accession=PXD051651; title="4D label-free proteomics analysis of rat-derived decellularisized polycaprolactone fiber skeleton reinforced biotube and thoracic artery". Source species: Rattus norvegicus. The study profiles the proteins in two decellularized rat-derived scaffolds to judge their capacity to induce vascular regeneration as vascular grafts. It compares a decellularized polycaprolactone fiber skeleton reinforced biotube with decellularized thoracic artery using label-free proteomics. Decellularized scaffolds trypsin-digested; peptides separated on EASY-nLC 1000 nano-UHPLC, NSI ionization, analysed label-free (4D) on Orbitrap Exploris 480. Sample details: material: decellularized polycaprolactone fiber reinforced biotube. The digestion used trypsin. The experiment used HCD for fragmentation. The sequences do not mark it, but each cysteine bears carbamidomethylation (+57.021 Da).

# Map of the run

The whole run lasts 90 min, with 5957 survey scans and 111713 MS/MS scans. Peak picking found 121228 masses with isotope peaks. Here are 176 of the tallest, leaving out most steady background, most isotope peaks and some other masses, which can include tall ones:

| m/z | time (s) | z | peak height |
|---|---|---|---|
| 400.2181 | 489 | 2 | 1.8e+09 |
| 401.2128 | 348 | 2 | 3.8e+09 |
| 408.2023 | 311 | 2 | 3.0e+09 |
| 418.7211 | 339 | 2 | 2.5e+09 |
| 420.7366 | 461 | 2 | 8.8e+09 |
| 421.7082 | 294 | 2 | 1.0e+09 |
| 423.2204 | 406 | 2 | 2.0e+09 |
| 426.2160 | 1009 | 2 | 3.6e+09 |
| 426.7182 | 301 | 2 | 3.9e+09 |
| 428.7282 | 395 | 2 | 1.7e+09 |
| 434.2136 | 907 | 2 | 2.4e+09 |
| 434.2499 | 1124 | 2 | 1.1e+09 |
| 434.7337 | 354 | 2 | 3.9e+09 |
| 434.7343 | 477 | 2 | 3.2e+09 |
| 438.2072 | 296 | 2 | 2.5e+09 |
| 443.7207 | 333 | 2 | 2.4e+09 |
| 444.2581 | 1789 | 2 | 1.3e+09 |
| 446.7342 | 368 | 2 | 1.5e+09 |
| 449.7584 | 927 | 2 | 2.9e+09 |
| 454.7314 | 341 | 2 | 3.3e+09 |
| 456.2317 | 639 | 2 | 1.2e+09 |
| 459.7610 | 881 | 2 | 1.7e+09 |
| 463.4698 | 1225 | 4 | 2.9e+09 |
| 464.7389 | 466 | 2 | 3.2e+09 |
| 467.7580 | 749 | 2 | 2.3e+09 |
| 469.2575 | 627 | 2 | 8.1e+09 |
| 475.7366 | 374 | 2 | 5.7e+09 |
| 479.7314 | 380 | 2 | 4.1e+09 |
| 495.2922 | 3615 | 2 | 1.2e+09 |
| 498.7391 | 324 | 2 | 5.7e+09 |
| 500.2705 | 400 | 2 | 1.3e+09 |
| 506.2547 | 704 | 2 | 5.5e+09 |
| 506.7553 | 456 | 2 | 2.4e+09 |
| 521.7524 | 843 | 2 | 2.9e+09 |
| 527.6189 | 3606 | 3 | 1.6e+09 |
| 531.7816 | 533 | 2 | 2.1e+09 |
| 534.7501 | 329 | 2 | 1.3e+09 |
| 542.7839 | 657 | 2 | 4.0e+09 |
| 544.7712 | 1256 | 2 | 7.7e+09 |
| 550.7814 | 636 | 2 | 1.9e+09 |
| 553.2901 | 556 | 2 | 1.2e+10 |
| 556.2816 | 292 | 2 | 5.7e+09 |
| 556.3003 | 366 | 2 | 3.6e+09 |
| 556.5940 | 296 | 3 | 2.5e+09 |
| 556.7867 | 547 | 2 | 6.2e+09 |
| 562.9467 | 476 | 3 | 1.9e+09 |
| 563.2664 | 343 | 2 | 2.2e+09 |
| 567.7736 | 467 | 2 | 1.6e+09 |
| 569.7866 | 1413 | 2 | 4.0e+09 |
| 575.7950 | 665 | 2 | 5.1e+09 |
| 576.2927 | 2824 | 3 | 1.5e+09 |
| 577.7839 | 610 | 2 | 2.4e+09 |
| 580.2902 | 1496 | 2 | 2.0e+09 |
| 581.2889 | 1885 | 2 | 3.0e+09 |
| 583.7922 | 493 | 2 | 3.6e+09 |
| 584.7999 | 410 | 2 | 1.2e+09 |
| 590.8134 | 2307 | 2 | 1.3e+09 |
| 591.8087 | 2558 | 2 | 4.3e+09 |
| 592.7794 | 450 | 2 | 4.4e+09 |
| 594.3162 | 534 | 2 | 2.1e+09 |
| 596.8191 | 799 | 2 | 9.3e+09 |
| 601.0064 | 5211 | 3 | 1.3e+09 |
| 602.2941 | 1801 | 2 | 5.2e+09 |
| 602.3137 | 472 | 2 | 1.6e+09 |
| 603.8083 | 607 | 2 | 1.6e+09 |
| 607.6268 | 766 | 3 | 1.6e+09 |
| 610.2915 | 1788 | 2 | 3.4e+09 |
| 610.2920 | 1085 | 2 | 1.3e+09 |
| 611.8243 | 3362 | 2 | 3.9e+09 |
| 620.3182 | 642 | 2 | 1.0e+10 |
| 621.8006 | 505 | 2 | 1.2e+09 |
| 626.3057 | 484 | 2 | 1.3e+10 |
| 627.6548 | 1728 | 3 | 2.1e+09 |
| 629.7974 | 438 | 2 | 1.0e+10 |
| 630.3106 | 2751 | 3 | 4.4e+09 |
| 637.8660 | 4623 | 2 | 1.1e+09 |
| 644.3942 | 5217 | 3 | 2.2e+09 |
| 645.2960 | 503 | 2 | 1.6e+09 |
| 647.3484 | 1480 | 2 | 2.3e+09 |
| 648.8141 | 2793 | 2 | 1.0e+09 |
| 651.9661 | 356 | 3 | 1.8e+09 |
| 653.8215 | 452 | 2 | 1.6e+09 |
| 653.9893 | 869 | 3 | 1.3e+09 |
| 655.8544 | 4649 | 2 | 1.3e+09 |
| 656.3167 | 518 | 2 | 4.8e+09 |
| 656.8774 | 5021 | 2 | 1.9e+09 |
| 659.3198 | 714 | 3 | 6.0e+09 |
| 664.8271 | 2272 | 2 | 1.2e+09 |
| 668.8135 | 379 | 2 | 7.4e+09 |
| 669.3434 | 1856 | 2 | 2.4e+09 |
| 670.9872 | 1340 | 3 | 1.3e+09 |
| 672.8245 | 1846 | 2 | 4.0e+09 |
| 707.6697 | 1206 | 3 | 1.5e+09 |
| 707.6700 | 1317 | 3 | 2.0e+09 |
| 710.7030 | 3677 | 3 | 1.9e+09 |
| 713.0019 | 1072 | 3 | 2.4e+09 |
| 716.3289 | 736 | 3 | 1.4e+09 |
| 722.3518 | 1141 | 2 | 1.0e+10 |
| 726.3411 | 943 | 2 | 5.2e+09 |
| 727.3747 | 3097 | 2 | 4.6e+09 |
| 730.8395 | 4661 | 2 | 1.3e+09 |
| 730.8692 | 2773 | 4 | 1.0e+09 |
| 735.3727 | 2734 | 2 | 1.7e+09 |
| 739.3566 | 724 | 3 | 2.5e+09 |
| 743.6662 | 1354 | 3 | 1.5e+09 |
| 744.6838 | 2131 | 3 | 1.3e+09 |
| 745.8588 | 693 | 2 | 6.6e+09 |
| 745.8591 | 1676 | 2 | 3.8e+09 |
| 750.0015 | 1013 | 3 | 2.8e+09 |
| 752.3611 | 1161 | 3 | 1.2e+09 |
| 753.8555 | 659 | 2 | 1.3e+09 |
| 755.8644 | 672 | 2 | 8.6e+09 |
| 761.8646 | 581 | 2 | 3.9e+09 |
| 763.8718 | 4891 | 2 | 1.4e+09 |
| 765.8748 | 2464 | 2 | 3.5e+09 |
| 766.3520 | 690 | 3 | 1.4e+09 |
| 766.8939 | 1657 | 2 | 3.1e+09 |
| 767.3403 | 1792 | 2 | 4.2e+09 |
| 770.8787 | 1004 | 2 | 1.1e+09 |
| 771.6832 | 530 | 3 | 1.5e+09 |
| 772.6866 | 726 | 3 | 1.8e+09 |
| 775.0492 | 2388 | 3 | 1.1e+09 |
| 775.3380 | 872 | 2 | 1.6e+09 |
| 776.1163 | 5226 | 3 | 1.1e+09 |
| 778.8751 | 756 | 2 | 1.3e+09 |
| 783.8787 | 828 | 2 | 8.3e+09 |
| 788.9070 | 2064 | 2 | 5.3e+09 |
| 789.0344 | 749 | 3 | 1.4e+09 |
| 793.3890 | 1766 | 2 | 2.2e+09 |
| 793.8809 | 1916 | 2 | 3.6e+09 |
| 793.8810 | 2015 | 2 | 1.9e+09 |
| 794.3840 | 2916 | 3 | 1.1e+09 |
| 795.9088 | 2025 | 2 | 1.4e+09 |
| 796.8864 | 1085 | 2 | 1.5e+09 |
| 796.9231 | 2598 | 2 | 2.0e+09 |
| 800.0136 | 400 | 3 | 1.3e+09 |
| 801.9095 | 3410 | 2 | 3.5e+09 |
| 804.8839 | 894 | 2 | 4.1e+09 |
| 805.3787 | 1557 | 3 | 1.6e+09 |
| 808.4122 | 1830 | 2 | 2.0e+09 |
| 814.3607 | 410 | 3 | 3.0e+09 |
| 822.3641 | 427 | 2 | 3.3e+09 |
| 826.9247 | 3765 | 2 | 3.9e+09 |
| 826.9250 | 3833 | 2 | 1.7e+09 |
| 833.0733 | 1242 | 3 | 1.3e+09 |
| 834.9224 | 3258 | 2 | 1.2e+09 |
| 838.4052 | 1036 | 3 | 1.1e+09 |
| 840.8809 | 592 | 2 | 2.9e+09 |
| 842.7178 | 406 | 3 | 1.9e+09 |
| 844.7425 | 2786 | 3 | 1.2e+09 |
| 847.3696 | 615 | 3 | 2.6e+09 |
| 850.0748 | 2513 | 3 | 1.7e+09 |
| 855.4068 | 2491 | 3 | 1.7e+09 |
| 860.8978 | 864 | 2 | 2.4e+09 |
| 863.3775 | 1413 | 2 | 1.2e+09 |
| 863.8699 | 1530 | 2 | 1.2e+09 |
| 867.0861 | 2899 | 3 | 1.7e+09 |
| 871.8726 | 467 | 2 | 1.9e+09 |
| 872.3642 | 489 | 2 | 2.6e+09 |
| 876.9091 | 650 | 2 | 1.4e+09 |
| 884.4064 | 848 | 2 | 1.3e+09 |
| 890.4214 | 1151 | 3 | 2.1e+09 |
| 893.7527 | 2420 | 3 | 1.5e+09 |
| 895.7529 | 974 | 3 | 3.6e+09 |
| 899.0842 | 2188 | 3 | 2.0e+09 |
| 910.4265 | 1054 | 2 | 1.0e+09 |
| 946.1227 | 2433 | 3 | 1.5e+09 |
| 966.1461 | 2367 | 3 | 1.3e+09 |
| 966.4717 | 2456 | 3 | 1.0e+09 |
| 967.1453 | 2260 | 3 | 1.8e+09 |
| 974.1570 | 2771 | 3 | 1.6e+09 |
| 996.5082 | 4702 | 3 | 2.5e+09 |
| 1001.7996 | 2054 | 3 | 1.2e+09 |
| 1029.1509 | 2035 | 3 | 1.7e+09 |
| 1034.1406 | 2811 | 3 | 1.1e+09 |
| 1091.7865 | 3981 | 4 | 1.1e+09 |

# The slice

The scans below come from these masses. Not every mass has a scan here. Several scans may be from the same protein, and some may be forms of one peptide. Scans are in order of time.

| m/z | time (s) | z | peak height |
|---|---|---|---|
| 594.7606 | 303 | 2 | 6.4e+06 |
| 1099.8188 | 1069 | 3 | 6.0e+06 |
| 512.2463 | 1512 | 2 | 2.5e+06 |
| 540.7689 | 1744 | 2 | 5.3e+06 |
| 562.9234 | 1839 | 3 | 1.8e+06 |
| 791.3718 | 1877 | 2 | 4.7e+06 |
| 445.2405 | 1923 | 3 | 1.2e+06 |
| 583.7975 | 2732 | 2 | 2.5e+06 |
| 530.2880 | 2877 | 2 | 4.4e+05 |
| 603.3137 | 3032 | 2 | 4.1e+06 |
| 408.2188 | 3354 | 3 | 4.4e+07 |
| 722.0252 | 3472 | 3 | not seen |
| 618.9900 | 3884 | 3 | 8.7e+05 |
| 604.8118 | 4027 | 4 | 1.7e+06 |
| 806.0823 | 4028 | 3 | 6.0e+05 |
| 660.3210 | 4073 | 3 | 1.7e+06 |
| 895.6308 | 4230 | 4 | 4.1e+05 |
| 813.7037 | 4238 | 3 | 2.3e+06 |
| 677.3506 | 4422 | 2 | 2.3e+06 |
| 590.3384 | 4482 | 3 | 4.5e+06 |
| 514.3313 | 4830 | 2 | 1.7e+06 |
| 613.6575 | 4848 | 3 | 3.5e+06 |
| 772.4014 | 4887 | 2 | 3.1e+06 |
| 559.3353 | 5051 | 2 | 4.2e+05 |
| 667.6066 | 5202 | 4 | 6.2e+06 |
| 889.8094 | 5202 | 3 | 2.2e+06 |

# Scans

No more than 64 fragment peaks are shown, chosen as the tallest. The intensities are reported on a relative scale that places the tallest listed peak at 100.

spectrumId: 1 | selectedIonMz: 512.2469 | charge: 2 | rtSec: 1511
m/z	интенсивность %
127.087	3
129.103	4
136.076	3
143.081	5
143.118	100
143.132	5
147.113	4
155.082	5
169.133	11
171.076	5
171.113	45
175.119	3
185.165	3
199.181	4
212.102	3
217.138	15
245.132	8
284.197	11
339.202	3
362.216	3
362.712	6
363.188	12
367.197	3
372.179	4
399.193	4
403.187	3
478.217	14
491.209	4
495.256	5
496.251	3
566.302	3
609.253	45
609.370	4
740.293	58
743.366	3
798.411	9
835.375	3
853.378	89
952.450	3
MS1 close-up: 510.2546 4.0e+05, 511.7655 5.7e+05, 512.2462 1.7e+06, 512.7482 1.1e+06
Fragment assignments:
- 147.113: y1 +K
- 363.188: y3 +SE
- 478.217: y4 +D
- 609.253: y5 +M
- 740.293: y6 +M
- 853.378: y7 +L
- 952.450: y8 +V
- 171.113: b2 +AV
- 284.197: b3 +L
- 129.103: y1-H2O
- 835.375: y7-H2O
- 143.118: a2
- 217.138: int(LM-CO)
- 245.132: int(LM)
Candidate: AVLMMDSEK (99%)

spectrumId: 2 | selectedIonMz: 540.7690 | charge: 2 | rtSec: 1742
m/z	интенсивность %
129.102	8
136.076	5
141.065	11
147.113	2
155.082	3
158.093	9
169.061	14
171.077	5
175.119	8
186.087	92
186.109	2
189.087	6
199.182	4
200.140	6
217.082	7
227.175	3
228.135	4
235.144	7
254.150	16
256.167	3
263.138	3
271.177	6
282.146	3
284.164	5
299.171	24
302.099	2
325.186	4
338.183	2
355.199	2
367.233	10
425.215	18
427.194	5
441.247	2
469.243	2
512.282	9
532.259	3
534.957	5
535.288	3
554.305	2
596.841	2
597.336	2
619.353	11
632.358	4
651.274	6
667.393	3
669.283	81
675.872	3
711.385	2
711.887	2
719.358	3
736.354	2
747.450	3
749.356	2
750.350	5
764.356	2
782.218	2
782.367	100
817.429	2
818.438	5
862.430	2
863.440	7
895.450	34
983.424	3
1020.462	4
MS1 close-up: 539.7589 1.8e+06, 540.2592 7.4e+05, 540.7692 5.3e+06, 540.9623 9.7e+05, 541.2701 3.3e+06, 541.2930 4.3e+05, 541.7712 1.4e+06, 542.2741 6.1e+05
Fragment assignments:
- 175.119: y1 +R
- 338.183: y2 +Y
- 425.215: y3 +S
- 669.283: y5 +ED
- 782.367: y6 +L
- 895.450: y7 +I
- 186.087: b2 +AN
- 299.171: b3 +I
- 651.274: y5-H2O
- 764.356: y6-H2O
- 169.061: b2-NH3
- 282.146: b3-NH3
- 158.093: a2
- 271.177: a3
- 532.259: precursor-NH3^2+
- 199.182: int(IL-CO)
- 200.140: int(NI-CO)
- 227.175: int(IL)
- 228.135: int(NI)
- 136.076: imm Y
Candidate: ANILEDSYR (99%)

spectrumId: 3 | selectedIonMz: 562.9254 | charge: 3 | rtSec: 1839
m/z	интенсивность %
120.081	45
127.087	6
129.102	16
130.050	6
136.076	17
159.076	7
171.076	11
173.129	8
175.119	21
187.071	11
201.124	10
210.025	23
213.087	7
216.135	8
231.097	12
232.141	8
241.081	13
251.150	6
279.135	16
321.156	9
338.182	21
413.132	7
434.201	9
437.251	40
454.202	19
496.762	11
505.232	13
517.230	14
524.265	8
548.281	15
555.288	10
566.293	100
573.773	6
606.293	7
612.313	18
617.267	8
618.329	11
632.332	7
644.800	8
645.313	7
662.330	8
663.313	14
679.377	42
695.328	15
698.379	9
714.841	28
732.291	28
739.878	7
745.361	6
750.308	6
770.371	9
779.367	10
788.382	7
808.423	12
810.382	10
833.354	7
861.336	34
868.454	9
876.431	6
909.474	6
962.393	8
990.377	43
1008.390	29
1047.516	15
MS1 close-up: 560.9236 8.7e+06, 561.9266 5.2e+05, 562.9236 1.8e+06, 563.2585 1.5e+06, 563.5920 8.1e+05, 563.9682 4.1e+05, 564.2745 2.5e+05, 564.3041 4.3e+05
Fragment assignments:
- 175.119: y1 +R
- 338.182: y2 +Y
- 437.251: y3 +V
- 566.293: y4 +E
- 679.377: y5 +I
- 808.423: y6 +E
- 714.841: y11^2+
- 779.367: y12^2+ +E
- 750.308: b6
- 1008.390: b8 +EE
- 321.156: y2-NH3
- 548.281: y4-H2O
- 241.081: b2-H2O
- 454.202: b4-H2O
- 617.267: b5-H2O
- 732.291: b6-H2O
- 861.336: b7-H2O
- 990.377: b8-H2O
- 231.097: a2
- 159.076: int(EG-CO)
- 187.071: int(EG)
- 136.076: imm Y
Candidate: EEGRYDEEIEVYR (99%)

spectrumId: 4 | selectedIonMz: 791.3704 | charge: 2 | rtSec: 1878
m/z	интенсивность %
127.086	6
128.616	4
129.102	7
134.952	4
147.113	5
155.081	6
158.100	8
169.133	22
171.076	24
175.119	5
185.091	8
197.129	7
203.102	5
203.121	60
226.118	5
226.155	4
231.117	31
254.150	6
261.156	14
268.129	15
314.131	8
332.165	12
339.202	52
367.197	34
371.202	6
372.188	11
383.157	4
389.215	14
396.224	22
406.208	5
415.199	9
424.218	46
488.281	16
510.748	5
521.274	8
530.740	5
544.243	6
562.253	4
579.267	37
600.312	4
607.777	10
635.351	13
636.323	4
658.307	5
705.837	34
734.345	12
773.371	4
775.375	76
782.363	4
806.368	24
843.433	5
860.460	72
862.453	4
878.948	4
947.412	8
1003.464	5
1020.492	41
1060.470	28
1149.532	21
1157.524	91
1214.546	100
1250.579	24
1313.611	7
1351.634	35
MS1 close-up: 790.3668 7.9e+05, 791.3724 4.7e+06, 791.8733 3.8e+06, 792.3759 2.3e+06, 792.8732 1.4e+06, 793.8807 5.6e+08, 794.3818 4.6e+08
Fragment assignments:
- 147.113: y1 +K
- 261.156: y2 +N
- 389.215: y3 +Q
- 488.281: y4 +V
- 635.351: y5 +F
- 860.460: y7 +PQ
- 1020.492: y8 +C
- 510.748: y8^2+
- 1149.532: y9 +E
- 1250.579: y10 +T
- 1351.634: y11 +T
- 231.117: b2 +MV
- 332.165: b3 +T
- 562.253: b5 +TE
- 129.102: y1-H2O
- 371.202: y3-H2O
- 372.188: y3-NH3
- 843.433: y7-NH3
- 1003.464: y8-NH3
- 415.199: b4-H2O
- 544.243: b5-H2O
- 203.121: a2
- 782.363: precursor-H2O^2+
- 600.312: int(PQFVQ)
Candidate: MVTTECPQFVQNK (99%)

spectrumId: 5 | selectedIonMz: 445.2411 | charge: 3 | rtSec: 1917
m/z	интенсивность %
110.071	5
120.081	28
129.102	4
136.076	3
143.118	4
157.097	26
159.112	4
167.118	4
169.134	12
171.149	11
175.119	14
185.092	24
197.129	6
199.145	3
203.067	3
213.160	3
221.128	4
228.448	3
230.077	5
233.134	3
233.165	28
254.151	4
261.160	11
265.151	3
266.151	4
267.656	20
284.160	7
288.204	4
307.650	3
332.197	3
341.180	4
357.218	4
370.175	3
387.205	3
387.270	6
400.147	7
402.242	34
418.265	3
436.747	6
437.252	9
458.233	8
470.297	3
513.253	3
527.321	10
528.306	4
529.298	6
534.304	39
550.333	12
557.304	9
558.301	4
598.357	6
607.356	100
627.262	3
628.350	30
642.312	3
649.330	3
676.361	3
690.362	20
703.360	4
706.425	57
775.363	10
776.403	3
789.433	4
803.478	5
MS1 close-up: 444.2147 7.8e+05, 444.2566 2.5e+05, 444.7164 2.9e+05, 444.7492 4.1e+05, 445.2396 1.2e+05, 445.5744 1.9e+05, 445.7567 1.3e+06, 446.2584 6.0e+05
Fragment assignments:
- 175.119: y1 +R
- 437.252: y3 +YV
- 534.304: y4 +P
- 267.656: y4^2+
- 649.330: y5 +D
- 357.218: b3 +KDI
- 470.297: b4 +L
- 527.321: b5 +G
- 598.357: b6 +A
- 136.076: imm Y
Candidate: KDILGASDPYVR (99%)

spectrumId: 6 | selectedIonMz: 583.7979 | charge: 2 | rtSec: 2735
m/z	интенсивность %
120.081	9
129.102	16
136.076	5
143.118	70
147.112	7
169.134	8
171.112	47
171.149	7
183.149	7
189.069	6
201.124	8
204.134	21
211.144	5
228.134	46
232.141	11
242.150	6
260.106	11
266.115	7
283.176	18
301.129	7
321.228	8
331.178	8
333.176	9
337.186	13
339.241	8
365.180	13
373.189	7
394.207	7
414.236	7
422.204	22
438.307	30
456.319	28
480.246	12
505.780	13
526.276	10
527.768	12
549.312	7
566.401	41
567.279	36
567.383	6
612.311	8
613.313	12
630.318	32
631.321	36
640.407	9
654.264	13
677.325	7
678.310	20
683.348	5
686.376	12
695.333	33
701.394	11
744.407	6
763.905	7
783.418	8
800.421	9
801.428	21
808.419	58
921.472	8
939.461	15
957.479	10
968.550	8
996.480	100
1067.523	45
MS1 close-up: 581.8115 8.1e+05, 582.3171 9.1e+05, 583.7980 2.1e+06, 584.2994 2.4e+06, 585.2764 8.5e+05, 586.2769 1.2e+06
Fragment assignments:
- 147.112: y1 +K
- 204.134: y2 +G
- 333.176: y3 +E
- 480.246: y4 +F
- 567.279: y5 +S
- 695.333: y6 +Q
- 808.419: y7 +L
- 939.461: y8 +M
- 996.480: y9 +G
- 1067.523: y10 +A
- 171.112: b2 +VA
- 228.134: b3 +G
- 129.102: y1-H2O
- 677.325: y6-H2O
- 678.310: y6-NH3
- 143.118: a2
- 189.069: int(GM)
- 242.150: int(LQ)
- 260.106: int(AGM)
- 373.189: int(MLQ)
- 120.081: imm F
Candidate: VAGMLQSFEGK (99%)

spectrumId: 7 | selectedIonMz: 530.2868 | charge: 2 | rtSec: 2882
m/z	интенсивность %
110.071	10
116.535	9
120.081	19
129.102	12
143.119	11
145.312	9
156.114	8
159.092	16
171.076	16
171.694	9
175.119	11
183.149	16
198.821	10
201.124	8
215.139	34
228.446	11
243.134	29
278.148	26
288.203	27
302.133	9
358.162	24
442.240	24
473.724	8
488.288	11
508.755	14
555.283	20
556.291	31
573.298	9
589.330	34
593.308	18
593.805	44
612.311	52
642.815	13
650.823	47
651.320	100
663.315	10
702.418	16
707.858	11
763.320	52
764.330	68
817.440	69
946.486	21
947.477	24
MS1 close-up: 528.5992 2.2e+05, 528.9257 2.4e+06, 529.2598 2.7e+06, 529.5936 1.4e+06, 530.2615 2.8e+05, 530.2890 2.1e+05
Fragment assignments:
- 175.119: y1 +R
- 288.203: y2 +L
- 488.288: y4 +EA
- 589.330: y5 +T
- 702.418: y6 +I
- 817.440: y7 +D
- 946.486: y8 +E
- 243.134: b2 +LE
- 358.162: b3 +D
- 215.139: a2
- 302.133: int(TEA)
Candidate: LEDITEALR (99%)

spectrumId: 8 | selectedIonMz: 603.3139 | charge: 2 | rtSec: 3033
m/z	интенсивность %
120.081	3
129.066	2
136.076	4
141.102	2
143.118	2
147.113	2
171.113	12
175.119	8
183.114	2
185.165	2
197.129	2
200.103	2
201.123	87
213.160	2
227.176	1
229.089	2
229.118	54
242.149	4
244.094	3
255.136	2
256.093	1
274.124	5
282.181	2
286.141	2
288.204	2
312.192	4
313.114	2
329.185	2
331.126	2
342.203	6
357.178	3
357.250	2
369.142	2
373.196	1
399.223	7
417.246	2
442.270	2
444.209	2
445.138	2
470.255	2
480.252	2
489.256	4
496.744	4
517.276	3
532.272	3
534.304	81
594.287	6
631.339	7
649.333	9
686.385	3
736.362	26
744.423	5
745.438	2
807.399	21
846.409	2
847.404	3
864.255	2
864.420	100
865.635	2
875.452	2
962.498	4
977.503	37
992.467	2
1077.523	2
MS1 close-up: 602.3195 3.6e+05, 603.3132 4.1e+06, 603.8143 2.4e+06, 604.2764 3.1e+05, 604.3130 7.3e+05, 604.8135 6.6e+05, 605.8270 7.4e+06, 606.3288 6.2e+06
Against scan 5, this peptide measures about 128.09 Da lighter. Shared peaks include that scan's y1, y4 and y5. Moved by the same mass: that scan's b4 to 342.203 (b3 here), b5 to 399.223 (b4 here).
Fragment assignments:
- 175.119: y1 +R
- 534.304: y4 +PYV
- 649.333: y5 +D
- 736.362: y6 +S
- 807.399: y7 +A
- 864.420: y8 +G
- 977.503: y9 +L
- 489.256: y9^2+
- 229.118: b2 +DI
- 342.203: b3 +L
- 399.223: b4 +G
- 517.276: y4-NH3
- 846.409: y8-H2O
- 480.252: y9-H2O^2+
- 201.123: a2
- 129.066: int(GA)
- 143.118: int(LG-CO)
- 171.113: int(LG)
- 227.176: int(IL)
- 242.149: int(LGA)
- 136.076: imm Y
Candidate: DILGASDPYVR (99%)
Looks chimeric with: QDSMLVDELR [z=2] - b2 244.094, y2 288.204, b3 331.126, y3 417.246, y4 532.272, y5 631.339, y6 744.423, y8 962.498, y9 1077.523

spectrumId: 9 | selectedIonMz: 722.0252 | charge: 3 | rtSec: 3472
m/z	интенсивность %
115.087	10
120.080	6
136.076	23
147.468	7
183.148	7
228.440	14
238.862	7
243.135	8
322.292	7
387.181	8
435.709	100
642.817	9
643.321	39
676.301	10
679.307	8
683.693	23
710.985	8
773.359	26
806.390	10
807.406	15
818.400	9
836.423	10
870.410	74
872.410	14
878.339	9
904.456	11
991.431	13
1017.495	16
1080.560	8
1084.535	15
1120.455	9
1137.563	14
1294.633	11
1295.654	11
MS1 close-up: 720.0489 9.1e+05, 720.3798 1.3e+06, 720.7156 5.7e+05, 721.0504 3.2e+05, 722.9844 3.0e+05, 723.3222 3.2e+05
Fragment assignments:
- 676.301: y5
- 773.359: y6 +P
- 387.181: y6^2+
- 870.410: y7 +P
- 435.709: y7^2+
- 1080.560: y9 +PL
- 1137.563: y10 +G
- 1084.535: b11
Candidate: GKTPVDSNDLGPLPPGWEER (90%)

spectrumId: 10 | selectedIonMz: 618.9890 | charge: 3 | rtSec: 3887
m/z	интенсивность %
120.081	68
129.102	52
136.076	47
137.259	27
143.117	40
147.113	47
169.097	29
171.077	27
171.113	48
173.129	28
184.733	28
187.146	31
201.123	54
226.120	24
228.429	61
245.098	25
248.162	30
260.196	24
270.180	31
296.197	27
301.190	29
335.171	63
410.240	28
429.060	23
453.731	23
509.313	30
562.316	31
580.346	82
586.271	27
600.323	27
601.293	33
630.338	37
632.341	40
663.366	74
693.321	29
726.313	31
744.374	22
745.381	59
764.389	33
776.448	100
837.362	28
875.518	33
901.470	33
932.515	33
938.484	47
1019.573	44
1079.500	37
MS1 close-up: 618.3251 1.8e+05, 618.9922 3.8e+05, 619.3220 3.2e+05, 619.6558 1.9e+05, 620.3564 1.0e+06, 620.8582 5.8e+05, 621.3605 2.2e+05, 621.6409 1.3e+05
Fragment assignments:
- 147.113: y1 +K
- 248.162: y2 +T
- 562.316: y5 +SVQ
- 663.366: y6 +T
- 776.448: y7 +L
- 875.518: y8 +V
- 1019.573: y10 +SG
- 632.341: y12^2+ +PM[Oxidation]
- 201.123: b2 +VT
- 1079.500: b10
- 129.102: y1-H2O
- 296.197: b3-H2O
- 173.129: a2
- 270.180: int(GVL)
- 136.076: imm Y
Candidate: VTLYDPM[Oxidation]SGVLTSVQTK (99%)

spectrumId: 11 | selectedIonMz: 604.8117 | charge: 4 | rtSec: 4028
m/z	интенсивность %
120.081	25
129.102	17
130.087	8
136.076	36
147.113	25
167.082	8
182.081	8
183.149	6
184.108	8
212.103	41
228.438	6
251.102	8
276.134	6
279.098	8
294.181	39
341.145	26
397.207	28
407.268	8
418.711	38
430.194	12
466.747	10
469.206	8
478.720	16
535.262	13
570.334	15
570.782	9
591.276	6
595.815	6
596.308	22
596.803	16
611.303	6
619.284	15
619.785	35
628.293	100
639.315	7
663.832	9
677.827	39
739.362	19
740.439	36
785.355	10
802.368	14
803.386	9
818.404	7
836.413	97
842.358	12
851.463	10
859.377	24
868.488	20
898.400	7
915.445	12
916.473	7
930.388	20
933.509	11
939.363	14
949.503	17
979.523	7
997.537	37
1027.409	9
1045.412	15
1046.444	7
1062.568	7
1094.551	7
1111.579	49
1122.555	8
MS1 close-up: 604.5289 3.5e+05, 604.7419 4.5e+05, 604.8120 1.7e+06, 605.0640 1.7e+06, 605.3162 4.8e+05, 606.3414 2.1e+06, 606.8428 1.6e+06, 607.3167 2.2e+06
Fragment assignments:
- 147.113: y1 +K
- 611.303: y5
- 739.362: y7 +GA
- 836.413: y8 +P
- 418.711: y8^2+
- 949.503: y9 +L
- 859.377: b9
- 430.194: b9^2+
- 478.720: b10^2+ +P
- 535.262: b11^2+ +I
- 570.782: b12^2+ +A
- 628.293: b13^2+ +D
- 677.827: b14^2+ +V
- 129.102: y1-H2O
- 130.087: y1-NH3
- 818.404: y8-H2O
- 842.358: b9-NH3
- 619.284: b13-H2O^2+
- 619.785: b13-NH3^2+
- 397.207: int(PIAD)
- 136.076: imm Y
Candidate: QGHHGDVGAPIADVILPGAAYTEK (90%)

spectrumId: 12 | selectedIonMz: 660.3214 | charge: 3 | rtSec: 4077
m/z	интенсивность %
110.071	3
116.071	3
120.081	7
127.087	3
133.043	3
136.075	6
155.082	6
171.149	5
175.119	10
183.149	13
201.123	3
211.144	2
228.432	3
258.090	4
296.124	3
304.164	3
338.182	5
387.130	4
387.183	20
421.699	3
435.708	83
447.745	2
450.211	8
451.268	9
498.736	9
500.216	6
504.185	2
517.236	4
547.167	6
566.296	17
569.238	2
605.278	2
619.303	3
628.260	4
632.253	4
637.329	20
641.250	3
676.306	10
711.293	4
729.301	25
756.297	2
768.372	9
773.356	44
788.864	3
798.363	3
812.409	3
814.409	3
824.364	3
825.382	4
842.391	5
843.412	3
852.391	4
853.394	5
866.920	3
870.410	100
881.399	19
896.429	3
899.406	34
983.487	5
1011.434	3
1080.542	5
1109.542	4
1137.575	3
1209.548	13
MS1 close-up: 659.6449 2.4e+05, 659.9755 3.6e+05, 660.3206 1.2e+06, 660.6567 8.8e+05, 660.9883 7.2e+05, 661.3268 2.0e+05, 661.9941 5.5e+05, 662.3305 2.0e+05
Against scan 9, this peptide measures about 185.11 Da lighter. Shared peaks include scan 9's y5, y6, y6^2+, y7, y7^2+, y9 and y10. Shifted by that mass: that scan's b11 to 899.406 (b9 here).
Fragment assignments:
- 175.119: y1 +R
- 304.164: y2 +E
- 676.306: y5 +GWE
- 773.356: y6 +P
- 387.183: y6^2+
- 870.410: y7 +P
- 435.708: y7^2+
- 983.487: y8 +L
- 1080.542: y9 +P
- 1137.575: y10 +G
- 729.301: b7
- 842.391: b8 +L
- 899.406: b9 +G
- 1109.542: b11 +PL
- 852.391: y7-H2O
- 853.394: y7-NH3
- 711.293: b7-H2O
- 824.364: b8-H2O
- 881.399: b9-H2O
- 127.087: int(GP-CO)
- 155.082: int(GP)
- 183.149: int(PL-CO)
- 211.144: int(PL)
- 628.260: int(PVDSND)
Candidate: TPVDSNDLGPLPPGWEER (98%)

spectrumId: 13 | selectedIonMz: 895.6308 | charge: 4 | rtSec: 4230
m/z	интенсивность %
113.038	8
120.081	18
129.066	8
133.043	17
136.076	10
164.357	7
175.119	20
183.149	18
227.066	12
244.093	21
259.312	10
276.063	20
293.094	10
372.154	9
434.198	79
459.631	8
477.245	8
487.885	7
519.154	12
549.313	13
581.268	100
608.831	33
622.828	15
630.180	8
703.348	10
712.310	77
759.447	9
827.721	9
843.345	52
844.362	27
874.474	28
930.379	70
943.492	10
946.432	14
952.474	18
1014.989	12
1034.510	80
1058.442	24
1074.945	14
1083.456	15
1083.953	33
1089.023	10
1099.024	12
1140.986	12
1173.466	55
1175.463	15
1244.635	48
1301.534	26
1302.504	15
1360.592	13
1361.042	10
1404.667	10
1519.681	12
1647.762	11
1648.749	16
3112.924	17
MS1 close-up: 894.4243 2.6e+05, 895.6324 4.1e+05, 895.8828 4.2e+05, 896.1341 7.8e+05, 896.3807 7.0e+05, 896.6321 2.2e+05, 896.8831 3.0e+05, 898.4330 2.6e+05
Fragment assignments:
- 175.119: y1 +R
- 434.198: y4 +GSD
- 581.268: y5 +F
- 712.310: y6 +M
- 843.345: y7 +M
- 930.379: y8 +S
- 1058.442: y9 +Q
- 1173.466: y10 +D
- 1301.534: y11 +Q
- 549.313: b5
- 759.447: b7 +PL
- 874.474: b8 +D
- 1034.510: b9 +C
- 1244.635: b11 +PI
- 622.828: b11^2+
- 1404.667: b12 +C
- 1519.681: b13 +D
- 1647.762: b14 +Q
- 1083.456: b19^2+
- 1074.945: b19-NH3^2+
- 1360.592: b24-NH3^2+
- 244.093: int(DQ)
- 276.063: int(DC)
- 372.154: int(QDQ)
- 120.081: imm F
- 133.043: imm C(cam)
- 1083.953: b19^2+ 13C
Candidate: LLANHPLDCPICDQGGECDLQDQSMMFGSDR (99%)

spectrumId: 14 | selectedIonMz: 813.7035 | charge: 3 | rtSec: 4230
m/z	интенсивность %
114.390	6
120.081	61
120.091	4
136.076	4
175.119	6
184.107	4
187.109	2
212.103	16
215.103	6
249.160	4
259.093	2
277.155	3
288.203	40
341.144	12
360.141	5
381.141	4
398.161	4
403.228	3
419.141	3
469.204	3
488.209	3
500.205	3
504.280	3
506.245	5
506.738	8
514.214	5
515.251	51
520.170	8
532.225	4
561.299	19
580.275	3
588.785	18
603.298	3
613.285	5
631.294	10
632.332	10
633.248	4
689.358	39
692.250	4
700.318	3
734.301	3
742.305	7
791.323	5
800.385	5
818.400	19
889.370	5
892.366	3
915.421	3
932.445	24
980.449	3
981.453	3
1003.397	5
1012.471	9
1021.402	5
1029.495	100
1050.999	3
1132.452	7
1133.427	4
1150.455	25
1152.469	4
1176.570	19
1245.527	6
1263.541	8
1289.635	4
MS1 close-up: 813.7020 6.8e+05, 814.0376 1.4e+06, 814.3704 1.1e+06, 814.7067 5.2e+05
Fragment assignments:
- 175.119: y1 +R
- 288.203: y2 +L
- 403.228: y3 +D
- 504.280: y4 +T
- 561.299: y5 +G
- 632.332: y6 +A
- 689.358: y7 +G
- 818.400: y8 +E
- 932.445: y9 +N
- 1029.495: y10 +P
- 515.251: y10^2+
- 1176.570: y11 +F
- 588.785: y11^2+
- 1289.635: y12 +I
- 215.103: b2 +VD
- 631.294: b6
- 791.323: b7 +C
- 892.366: b8 +T
- 1021.402: b9 +E
- 1150.455: b10 +E
- 1263.541: b11 +I
- 800.385: y8-H2O
- 915.421: y9-NH3
- 1012.471: y10-NH3
- 506.245: y10-H2O^2+
- 506.738: y10-NH3^2+
- 580.275: y11-NH3^2+
- 500.205: b5-H2O
- 613.285: b6-H2O
- 1003.397: b9-H2O
- 1132.452: b10-H2O
- 1245.527: b11-H2O
- 187.109: a2
- 603.298: a6
- 184.107: int(PN-CO)
- 212.103: int(PN)
- 259.093: int(EE)
- 341.144: int(PNE)
- 360.141: int(TEE)
- 419.141: int(DSDT)
- 469.204: int(PNEGA)
- 520.170: int(CTEE)
- 120.081: imm F
Candidate: VDSDTLCTEEIFPNEGAGTDLR (99%)

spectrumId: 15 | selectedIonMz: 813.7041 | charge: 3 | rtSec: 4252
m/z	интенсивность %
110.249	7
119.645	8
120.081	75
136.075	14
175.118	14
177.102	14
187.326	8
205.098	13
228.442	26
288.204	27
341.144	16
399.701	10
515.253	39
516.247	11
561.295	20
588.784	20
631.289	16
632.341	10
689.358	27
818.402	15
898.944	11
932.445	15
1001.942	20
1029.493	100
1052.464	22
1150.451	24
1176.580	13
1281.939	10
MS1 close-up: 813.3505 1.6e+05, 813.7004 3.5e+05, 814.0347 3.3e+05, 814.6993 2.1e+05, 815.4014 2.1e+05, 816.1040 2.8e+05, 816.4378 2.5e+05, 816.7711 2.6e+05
Same precursor as scan 14 and at about the same time. Recurring here: that scan's y6, y7, y8, y9, y10, y10^2+, y11 and y11^2+.
Fragment assignments:
- 175.118: y1 +R
- 288.204: y2 +L
- 561.295: y5 +GTD
- 632.341: y6 +A
- 689.358: y7 +G
- 818.402: y8 +E
- 932.445: y9 +N
- 1029.493: y10 +P
- 515.253: y10^2+
- 1176.580: y11 +F
- 588.784: y11^2+
- 631.289: b6
- 1150.451: b10
- 341.144: int(PNE)
- 120.081: imm F
Candidate: VDSDTLCTEEIFPNEGAGTDLR (99%)

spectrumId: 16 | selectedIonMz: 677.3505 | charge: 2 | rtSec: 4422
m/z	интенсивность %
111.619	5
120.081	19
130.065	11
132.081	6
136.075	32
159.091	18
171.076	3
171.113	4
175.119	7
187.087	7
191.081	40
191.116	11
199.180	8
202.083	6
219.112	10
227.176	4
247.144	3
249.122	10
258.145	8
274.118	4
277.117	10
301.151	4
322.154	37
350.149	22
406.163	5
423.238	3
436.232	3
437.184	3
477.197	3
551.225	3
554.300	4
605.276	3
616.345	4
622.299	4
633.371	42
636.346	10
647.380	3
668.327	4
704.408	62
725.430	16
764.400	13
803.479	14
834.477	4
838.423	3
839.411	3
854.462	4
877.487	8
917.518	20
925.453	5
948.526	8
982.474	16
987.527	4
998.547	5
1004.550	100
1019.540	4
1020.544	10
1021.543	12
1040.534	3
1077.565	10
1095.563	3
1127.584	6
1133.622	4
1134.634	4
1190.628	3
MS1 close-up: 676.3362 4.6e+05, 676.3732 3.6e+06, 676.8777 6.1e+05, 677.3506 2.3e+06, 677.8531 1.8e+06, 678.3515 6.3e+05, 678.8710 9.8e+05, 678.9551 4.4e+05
Fragment assignments:
- 175.119: y1 +R
- 423.238: y3 +TF
- 633.371: y5 +PL
- 704.408: y6 +A
- 803.479: y7 +V
- 917.518: y8 +N
- 1004.550: y9 +S
- 1190.628: y10 +W
- 350.149: b2 +YW
- 437.184: b3 +S
- 551.225: b4 +N
- 616.345: y5-NH3
- 987.527: y9-NH3
- 322.154: a2
- 171.113: int(VA)
- 202.083: int(SN)
- 249.122: int(TF)
- 274.118: int(WS)
- 301.151: int(SNV)
- 120.081: imm F
- 136.075: imm Y
- 159.091: imm W
Candidate: YWSNVAPLTFR (99%)

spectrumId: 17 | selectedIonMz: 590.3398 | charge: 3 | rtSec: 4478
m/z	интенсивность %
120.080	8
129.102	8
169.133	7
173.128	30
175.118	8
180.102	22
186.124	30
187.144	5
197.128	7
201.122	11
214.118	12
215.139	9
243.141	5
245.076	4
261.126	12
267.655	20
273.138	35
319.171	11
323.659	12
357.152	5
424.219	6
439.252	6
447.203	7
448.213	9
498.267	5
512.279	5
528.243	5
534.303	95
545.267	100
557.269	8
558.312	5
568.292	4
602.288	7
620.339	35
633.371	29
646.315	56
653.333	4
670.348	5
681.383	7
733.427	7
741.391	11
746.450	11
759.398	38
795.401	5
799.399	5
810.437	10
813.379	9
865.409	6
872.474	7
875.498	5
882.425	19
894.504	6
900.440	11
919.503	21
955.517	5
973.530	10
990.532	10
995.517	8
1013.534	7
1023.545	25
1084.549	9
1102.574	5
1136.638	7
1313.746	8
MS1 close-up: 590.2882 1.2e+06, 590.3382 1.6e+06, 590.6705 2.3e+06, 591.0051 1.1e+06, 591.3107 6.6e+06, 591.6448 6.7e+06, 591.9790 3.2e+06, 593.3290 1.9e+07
Fragment assignments:
- 175.118: y1 +R
- 534.303: y4 +PVY
- 267.655: y4^2+
- 633.371: y5 +V
- 746.450: y6 +I
- 875.498: y7 +E
- 990.532: y8 +D
- 1313.746: y11 +PLL
- 214.118: b2 +NV
- 894.504: b8
- 1023.545: b9 +E
- 512.279: b9^2+
- 1136.638: b10 +I
- 186.124: a2
- 439.252: int(PLLD)
- 681.383: int(PLLDEI)
Candidate: NVNKPLLDEIVPVYR (90%)
Looks chimeric with: SLNNQIETLLTPEGSR [z=3] - b2 201.122, y3 319.171, y4 448.213, y5 545.267, b5 557.269, y6 646.315, b6 670.348, y7 759.398, b7 799.399, b8 900.440, y9 973.530, y10 1102.574

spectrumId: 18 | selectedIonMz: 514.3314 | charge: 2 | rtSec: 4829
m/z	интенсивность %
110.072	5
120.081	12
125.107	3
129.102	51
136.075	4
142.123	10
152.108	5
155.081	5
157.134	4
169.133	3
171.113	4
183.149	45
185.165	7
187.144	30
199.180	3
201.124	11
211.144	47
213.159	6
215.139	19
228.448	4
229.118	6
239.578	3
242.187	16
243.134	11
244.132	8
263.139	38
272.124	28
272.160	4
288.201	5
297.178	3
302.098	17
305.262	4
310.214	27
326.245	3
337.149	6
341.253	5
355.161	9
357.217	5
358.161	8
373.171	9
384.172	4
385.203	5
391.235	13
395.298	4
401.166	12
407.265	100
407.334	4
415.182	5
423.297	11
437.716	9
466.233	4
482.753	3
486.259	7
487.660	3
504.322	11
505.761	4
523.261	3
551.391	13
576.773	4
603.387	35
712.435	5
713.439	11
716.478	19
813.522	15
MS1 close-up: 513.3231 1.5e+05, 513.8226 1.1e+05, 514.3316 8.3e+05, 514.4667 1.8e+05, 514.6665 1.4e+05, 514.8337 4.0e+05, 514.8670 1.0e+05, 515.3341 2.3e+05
Fragment assignments: nothing assigned
Candidate: unidentified

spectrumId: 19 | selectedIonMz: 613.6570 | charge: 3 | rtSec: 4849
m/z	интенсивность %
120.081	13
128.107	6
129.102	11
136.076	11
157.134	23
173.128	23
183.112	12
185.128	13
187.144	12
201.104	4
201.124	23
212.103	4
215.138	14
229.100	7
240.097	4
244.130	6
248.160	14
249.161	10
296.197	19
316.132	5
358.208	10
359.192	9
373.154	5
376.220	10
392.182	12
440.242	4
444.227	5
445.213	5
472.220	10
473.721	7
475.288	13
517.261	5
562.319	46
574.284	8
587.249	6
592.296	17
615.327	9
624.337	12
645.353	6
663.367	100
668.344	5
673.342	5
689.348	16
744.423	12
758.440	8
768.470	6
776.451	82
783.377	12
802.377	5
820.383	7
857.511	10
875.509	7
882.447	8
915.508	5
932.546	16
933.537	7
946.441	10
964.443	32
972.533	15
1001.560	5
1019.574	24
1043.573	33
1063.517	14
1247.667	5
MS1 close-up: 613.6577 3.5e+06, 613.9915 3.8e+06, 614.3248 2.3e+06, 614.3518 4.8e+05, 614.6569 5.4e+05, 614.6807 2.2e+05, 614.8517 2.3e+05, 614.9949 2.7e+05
Compared with scan 10, this peptide measures about 16.00 Da lighter. The peaks in common include scan 10's b2, y2, y5, y6, y7 and y10. Moved by the same mass, divided by the ion's charge: that scan's b10 to 1063.517, y12^2+ to 624.337.
Fragment assignments:
- 248.160: y2 +TK
- 376.220: y3 +Q
- 475.288: y4 +V
- 562.319: y5 +S
- 663.367: y6 +T
- 776.451: y7 +L
- 932.546: y9 +GV
- 1019.574: y10 +S
- 1247.667: y12 +PM
- 624.337: y12^2+
- 201.124: b2 +VT
- 592.296: b5 +LYD
- 689.348: b6 +P
- 964.443: b9 +MSG
- 1063.517: b10 +V
- 129.102: y1-H2O
- 358.208: y3-H2O
- 359.192: y3-NH3
- 645.353: y6-H2O
- 758.440: y7-H2O
- 857.511: y8-H2O
- 915.508: y9-NH3
- 1001.560: y10-H2O
- 615.327: y12-H2O^2+
- 673.342: y13-NH3^2+
- 183.112: b2-H2O
- 296.197: b3-H2O
- 574.284: b5-H2O
- 802.377: b7-H2O
- 946.441: b9-H2O
- 173.128: a2
- 187.144: int(TL-CO)
- 201.104: int(PM-CO)
- 215.138: int(TL)
- 229.100: int(PM)
- 244.130: int(SGV)
- 316.132: int(PMS)
- 373.154: int(PMSG)
- 392.182: int(LYD)
- 472.220: int(PMSGV)
- 136.076: imm Y
Candidate: VTLYDPMSGVLTSVQTK (99%)

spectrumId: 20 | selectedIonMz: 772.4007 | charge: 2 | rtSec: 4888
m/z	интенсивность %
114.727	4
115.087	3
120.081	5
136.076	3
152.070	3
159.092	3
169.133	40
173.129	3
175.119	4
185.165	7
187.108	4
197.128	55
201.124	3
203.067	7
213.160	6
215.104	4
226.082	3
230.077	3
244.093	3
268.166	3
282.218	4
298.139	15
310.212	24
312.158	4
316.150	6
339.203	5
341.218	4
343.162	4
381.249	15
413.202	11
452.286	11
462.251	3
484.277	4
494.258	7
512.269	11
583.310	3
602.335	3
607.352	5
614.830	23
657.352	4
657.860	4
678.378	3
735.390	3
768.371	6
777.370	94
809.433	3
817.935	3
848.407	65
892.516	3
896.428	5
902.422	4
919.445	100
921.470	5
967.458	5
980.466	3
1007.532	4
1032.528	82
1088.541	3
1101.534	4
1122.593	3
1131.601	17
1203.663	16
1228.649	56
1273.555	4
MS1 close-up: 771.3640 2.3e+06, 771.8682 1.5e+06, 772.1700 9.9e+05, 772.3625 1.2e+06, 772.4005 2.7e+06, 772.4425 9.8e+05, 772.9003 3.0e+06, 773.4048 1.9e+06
Fragment assignments:
- 175.119: y1 +R
- 777.370: y6
- 848.407: y7 +A
- 919.445: y8 +A
- 1032.528: y9 +I
- 1131.601: y10 +V
- 1228.649: y11 +P
- 614.830: y11^2+
- 203.067: b2 +DS
- 316.150: b3 +L
- 413.202: b4 +P
- 512.269: b5 +V
- 902.422: y8-NH3
- 298.139: b3-H2O
- 494.258: b5-H2O
- 678.378: b7-H2O
- 484.277: a5
- 169.133: int(PV-CO)
- 173.129: int(SL-CO)
- 185.165: int(VI-CO)
- 197.128: int(PV)
- 201.124: int(SL)
- 213.160: int(VI)
- 310.212: int(LPV)
- 381.249: int(PVIA)
- 452.286: int(PVIAA)
- 159.092: imm W
Candidate: DSLPVIAAPSMWTR (99%)

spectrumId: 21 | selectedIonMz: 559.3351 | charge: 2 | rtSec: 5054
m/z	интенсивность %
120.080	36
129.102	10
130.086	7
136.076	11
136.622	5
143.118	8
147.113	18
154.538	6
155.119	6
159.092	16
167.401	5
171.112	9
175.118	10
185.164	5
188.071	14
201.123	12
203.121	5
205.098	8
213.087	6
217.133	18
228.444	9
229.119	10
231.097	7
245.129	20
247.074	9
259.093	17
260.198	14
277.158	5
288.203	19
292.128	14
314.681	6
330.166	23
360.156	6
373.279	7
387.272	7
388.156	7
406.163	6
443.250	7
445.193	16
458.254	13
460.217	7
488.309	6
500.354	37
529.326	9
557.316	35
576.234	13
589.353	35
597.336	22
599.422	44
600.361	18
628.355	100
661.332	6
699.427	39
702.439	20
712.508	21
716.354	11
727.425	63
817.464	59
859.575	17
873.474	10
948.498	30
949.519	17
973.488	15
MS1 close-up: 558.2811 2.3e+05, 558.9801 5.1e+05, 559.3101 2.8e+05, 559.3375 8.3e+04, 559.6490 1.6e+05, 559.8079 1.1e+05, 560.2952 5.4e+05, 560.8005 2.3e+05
Fragment assignments:
- 175.118: y1 +R
- 288.203: y2 +I
- 387.272: y3 +V
- 500.354: y4 +L
- 599.422: y5 +V
- 712.508: y6 +L
- 859.575: y7 +F
- 259.093: b2 +EE
- 406.163: b3 +F
- 388.156: b3-H2O
- 231.097: a2
- 120.080: imm F
Candidate: EEFLVLVIR (99%)

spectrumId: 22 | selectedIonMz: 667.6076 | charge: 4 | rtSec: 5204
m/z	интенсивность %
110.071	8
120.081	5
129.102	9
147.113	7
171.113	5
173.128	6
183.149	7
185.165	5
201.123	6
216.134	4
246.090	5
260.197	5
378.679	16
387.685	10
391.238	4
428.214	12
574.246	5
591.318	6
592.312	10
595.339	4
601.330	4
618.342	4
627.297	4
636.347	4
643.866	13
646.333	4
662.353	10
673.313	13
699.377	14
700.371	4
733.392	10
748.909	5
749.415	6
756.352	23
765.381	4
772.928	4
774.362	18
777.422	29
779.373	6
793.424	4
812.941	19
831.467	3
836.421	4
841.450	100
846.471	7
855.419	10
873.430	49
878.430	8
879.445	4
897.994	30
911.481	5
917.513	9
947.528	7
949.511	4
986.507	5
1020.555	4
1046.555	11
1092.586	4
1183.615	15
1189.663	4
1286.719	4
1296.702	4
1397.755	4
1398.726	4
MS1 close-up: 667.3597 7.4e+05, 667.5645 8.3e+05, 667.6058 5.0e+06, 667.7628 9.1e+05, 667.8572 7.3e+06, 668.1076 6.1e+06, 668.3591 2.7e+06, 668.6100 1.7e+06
Fragment assignments:
- 147.113: y1 +K
- 260.197: y2 +L
- 391.238: y3 +M
- 591.318: y5 +AE
- 662.353: y6 +A
- 733.392: y7 +A
- 846.471: y8 +L
- 917.513: y9 +A
- 1046.555: y10 +E
- 1183.615: y11 +H
- 592.312: y11^2+
- 1296.702: y12 +L
- 1397.755: y13 +T
- 699.377: y13^2+
- 748.909: y14^2+ +V
- 777.422: y15^2+ +G
- 812.941: y16^2+ +A
- 841.450: y17^2+ +G
- 897.994: y18^2+ +I
- 947.528: y19^2+ +V
- 216.134: b2 +SK
- 574.246: b5 +DDQ
- 673.313: b6 +V
- 774.362: b7 +T
- 387.685: b7^2+
- 873.430: b8 +V
- 986.507: b9 +I
- 129.102: y1-H2O
- 756.352: b7-H2O
- 378.679: b7-H2O^2+
- 855.419: b8-H2O
- 428.214: b8-H2O^2+
- 171.113: int(IG)
- 173.128: int(VT-CO)
- 201.123: int(VT)
- 110.071: imm H
- 749.415: y14^2+ 13C
Candidate: SKDDQVTVIGAGVTLHEALAAAEMLK (99%)

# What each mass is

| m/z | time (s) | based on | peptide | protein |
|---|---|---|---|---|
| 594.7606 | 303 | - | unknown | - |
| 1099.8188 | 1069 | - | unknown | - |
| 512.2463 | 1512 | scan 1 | AVLMMDSEK | Nedd4 |
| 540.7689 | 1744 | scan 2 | ANILEDSYR | Nedd4 |
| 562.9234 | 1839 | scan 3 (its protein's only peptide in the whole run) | EEGRYDEEIEVYR | Tmem201 (rests on one peptide) |
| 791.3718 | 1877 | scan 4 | MVTTECPQFVQNK | S100a8 |
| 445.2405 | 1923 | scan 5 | KDILGASDPYVR | Nedd4 |
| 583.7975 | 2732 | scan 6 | VAGMLQSFEGK | Ndufs1 |
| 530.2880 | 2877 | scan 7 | LEDITEALR | Mmp19 |
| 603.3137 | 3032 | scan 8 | DILGASDPYVR | Nedd4 |
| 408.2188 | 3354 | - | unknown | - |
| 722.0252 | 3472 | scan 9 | GKTPVDSNDLGPLPPGWEER | Nedd4 |
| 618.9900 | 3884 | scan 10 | VTLYDPM[Oxidation]SGVLTSVQTK | Nedd4 |
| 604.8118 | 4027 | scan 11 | QGHHGDVGAPIADVILPGAAYTEK | Ndufs1 |
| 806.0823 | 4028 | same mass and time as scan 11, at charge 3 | QGHHGDVGAPIADVILPGAAYTEK | Ndufs1 |
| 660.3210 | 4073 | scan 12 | TPVDSNDLGPLPPGWEER | Nedd4 |
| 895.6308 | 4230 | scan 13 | LLANHPLDCPICDQGGECDLQDQSMMFGSDR | Ndufs1 |
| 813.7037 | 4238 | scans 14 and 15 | VDSDTLCTEEIFPNEGAGTDLR | Ndufs1 |
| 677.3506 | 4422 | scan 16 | YWSNVAPLTFR | Mmp19 |
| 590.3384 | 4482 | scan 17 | NVNKPLLDEIVPVYR | Acbd3 |
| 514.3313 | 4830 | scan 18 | unknown | - |
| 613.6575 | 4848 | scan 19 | VTLYDPMSGVLTSVQTK | Nedd4 |
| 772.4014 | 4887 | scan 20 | DSLPVIAAPSMWTR | Acbd3 |
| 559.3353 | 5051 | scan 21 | EEFLVLVIR | S100a8 |
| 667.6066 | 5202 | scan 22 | SKDDQVTVIGAGVTLHEALAAAEMLK | Tkt |
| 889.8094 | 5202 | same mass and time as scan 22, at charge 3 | SKDDQVTVIGAGVTLHEALAAAEMLK | Tkt |

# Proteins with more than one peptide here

- Scans 1, 2, 5, 8, 9, 10, 12 and 19: 7 peptides of E3 ubiquitin-protein ligase NEDD4 (Nedd4, Q62940). These scans cover residues 90-118, 449-468, 536-544 and 798-806 of its 887 residues.
- Scans 4 and 21: 2 peptides of Protein S100-A8 (S100a8, P50115). These scans cover residues 37-49 and 69-77 of its 89 residues.
- Scans 6, 11, 13, 14 and 15: 4 peptides of NADH-ubiquinone oxidoreductase 75 kDa subunit, mitochondrial (Ndufs1, Q66HF1). These scans cover residues 120-150, 326-336, 361-382 and 569-592 of its 727 residues.
- Scans 7 and 16: 2 peptides of Matrix metalloproteinase-19 (Mmp19, A6KSI7). These scans cover residues 51-59 and 136-146 of its 517 residues.
- Scans 17 and 20: 2 peptides of Golgi resident protein GCP60 (Acbd3, Q7TNY6). These scans cover residues 361-374 and 468-482 of its 526 residues.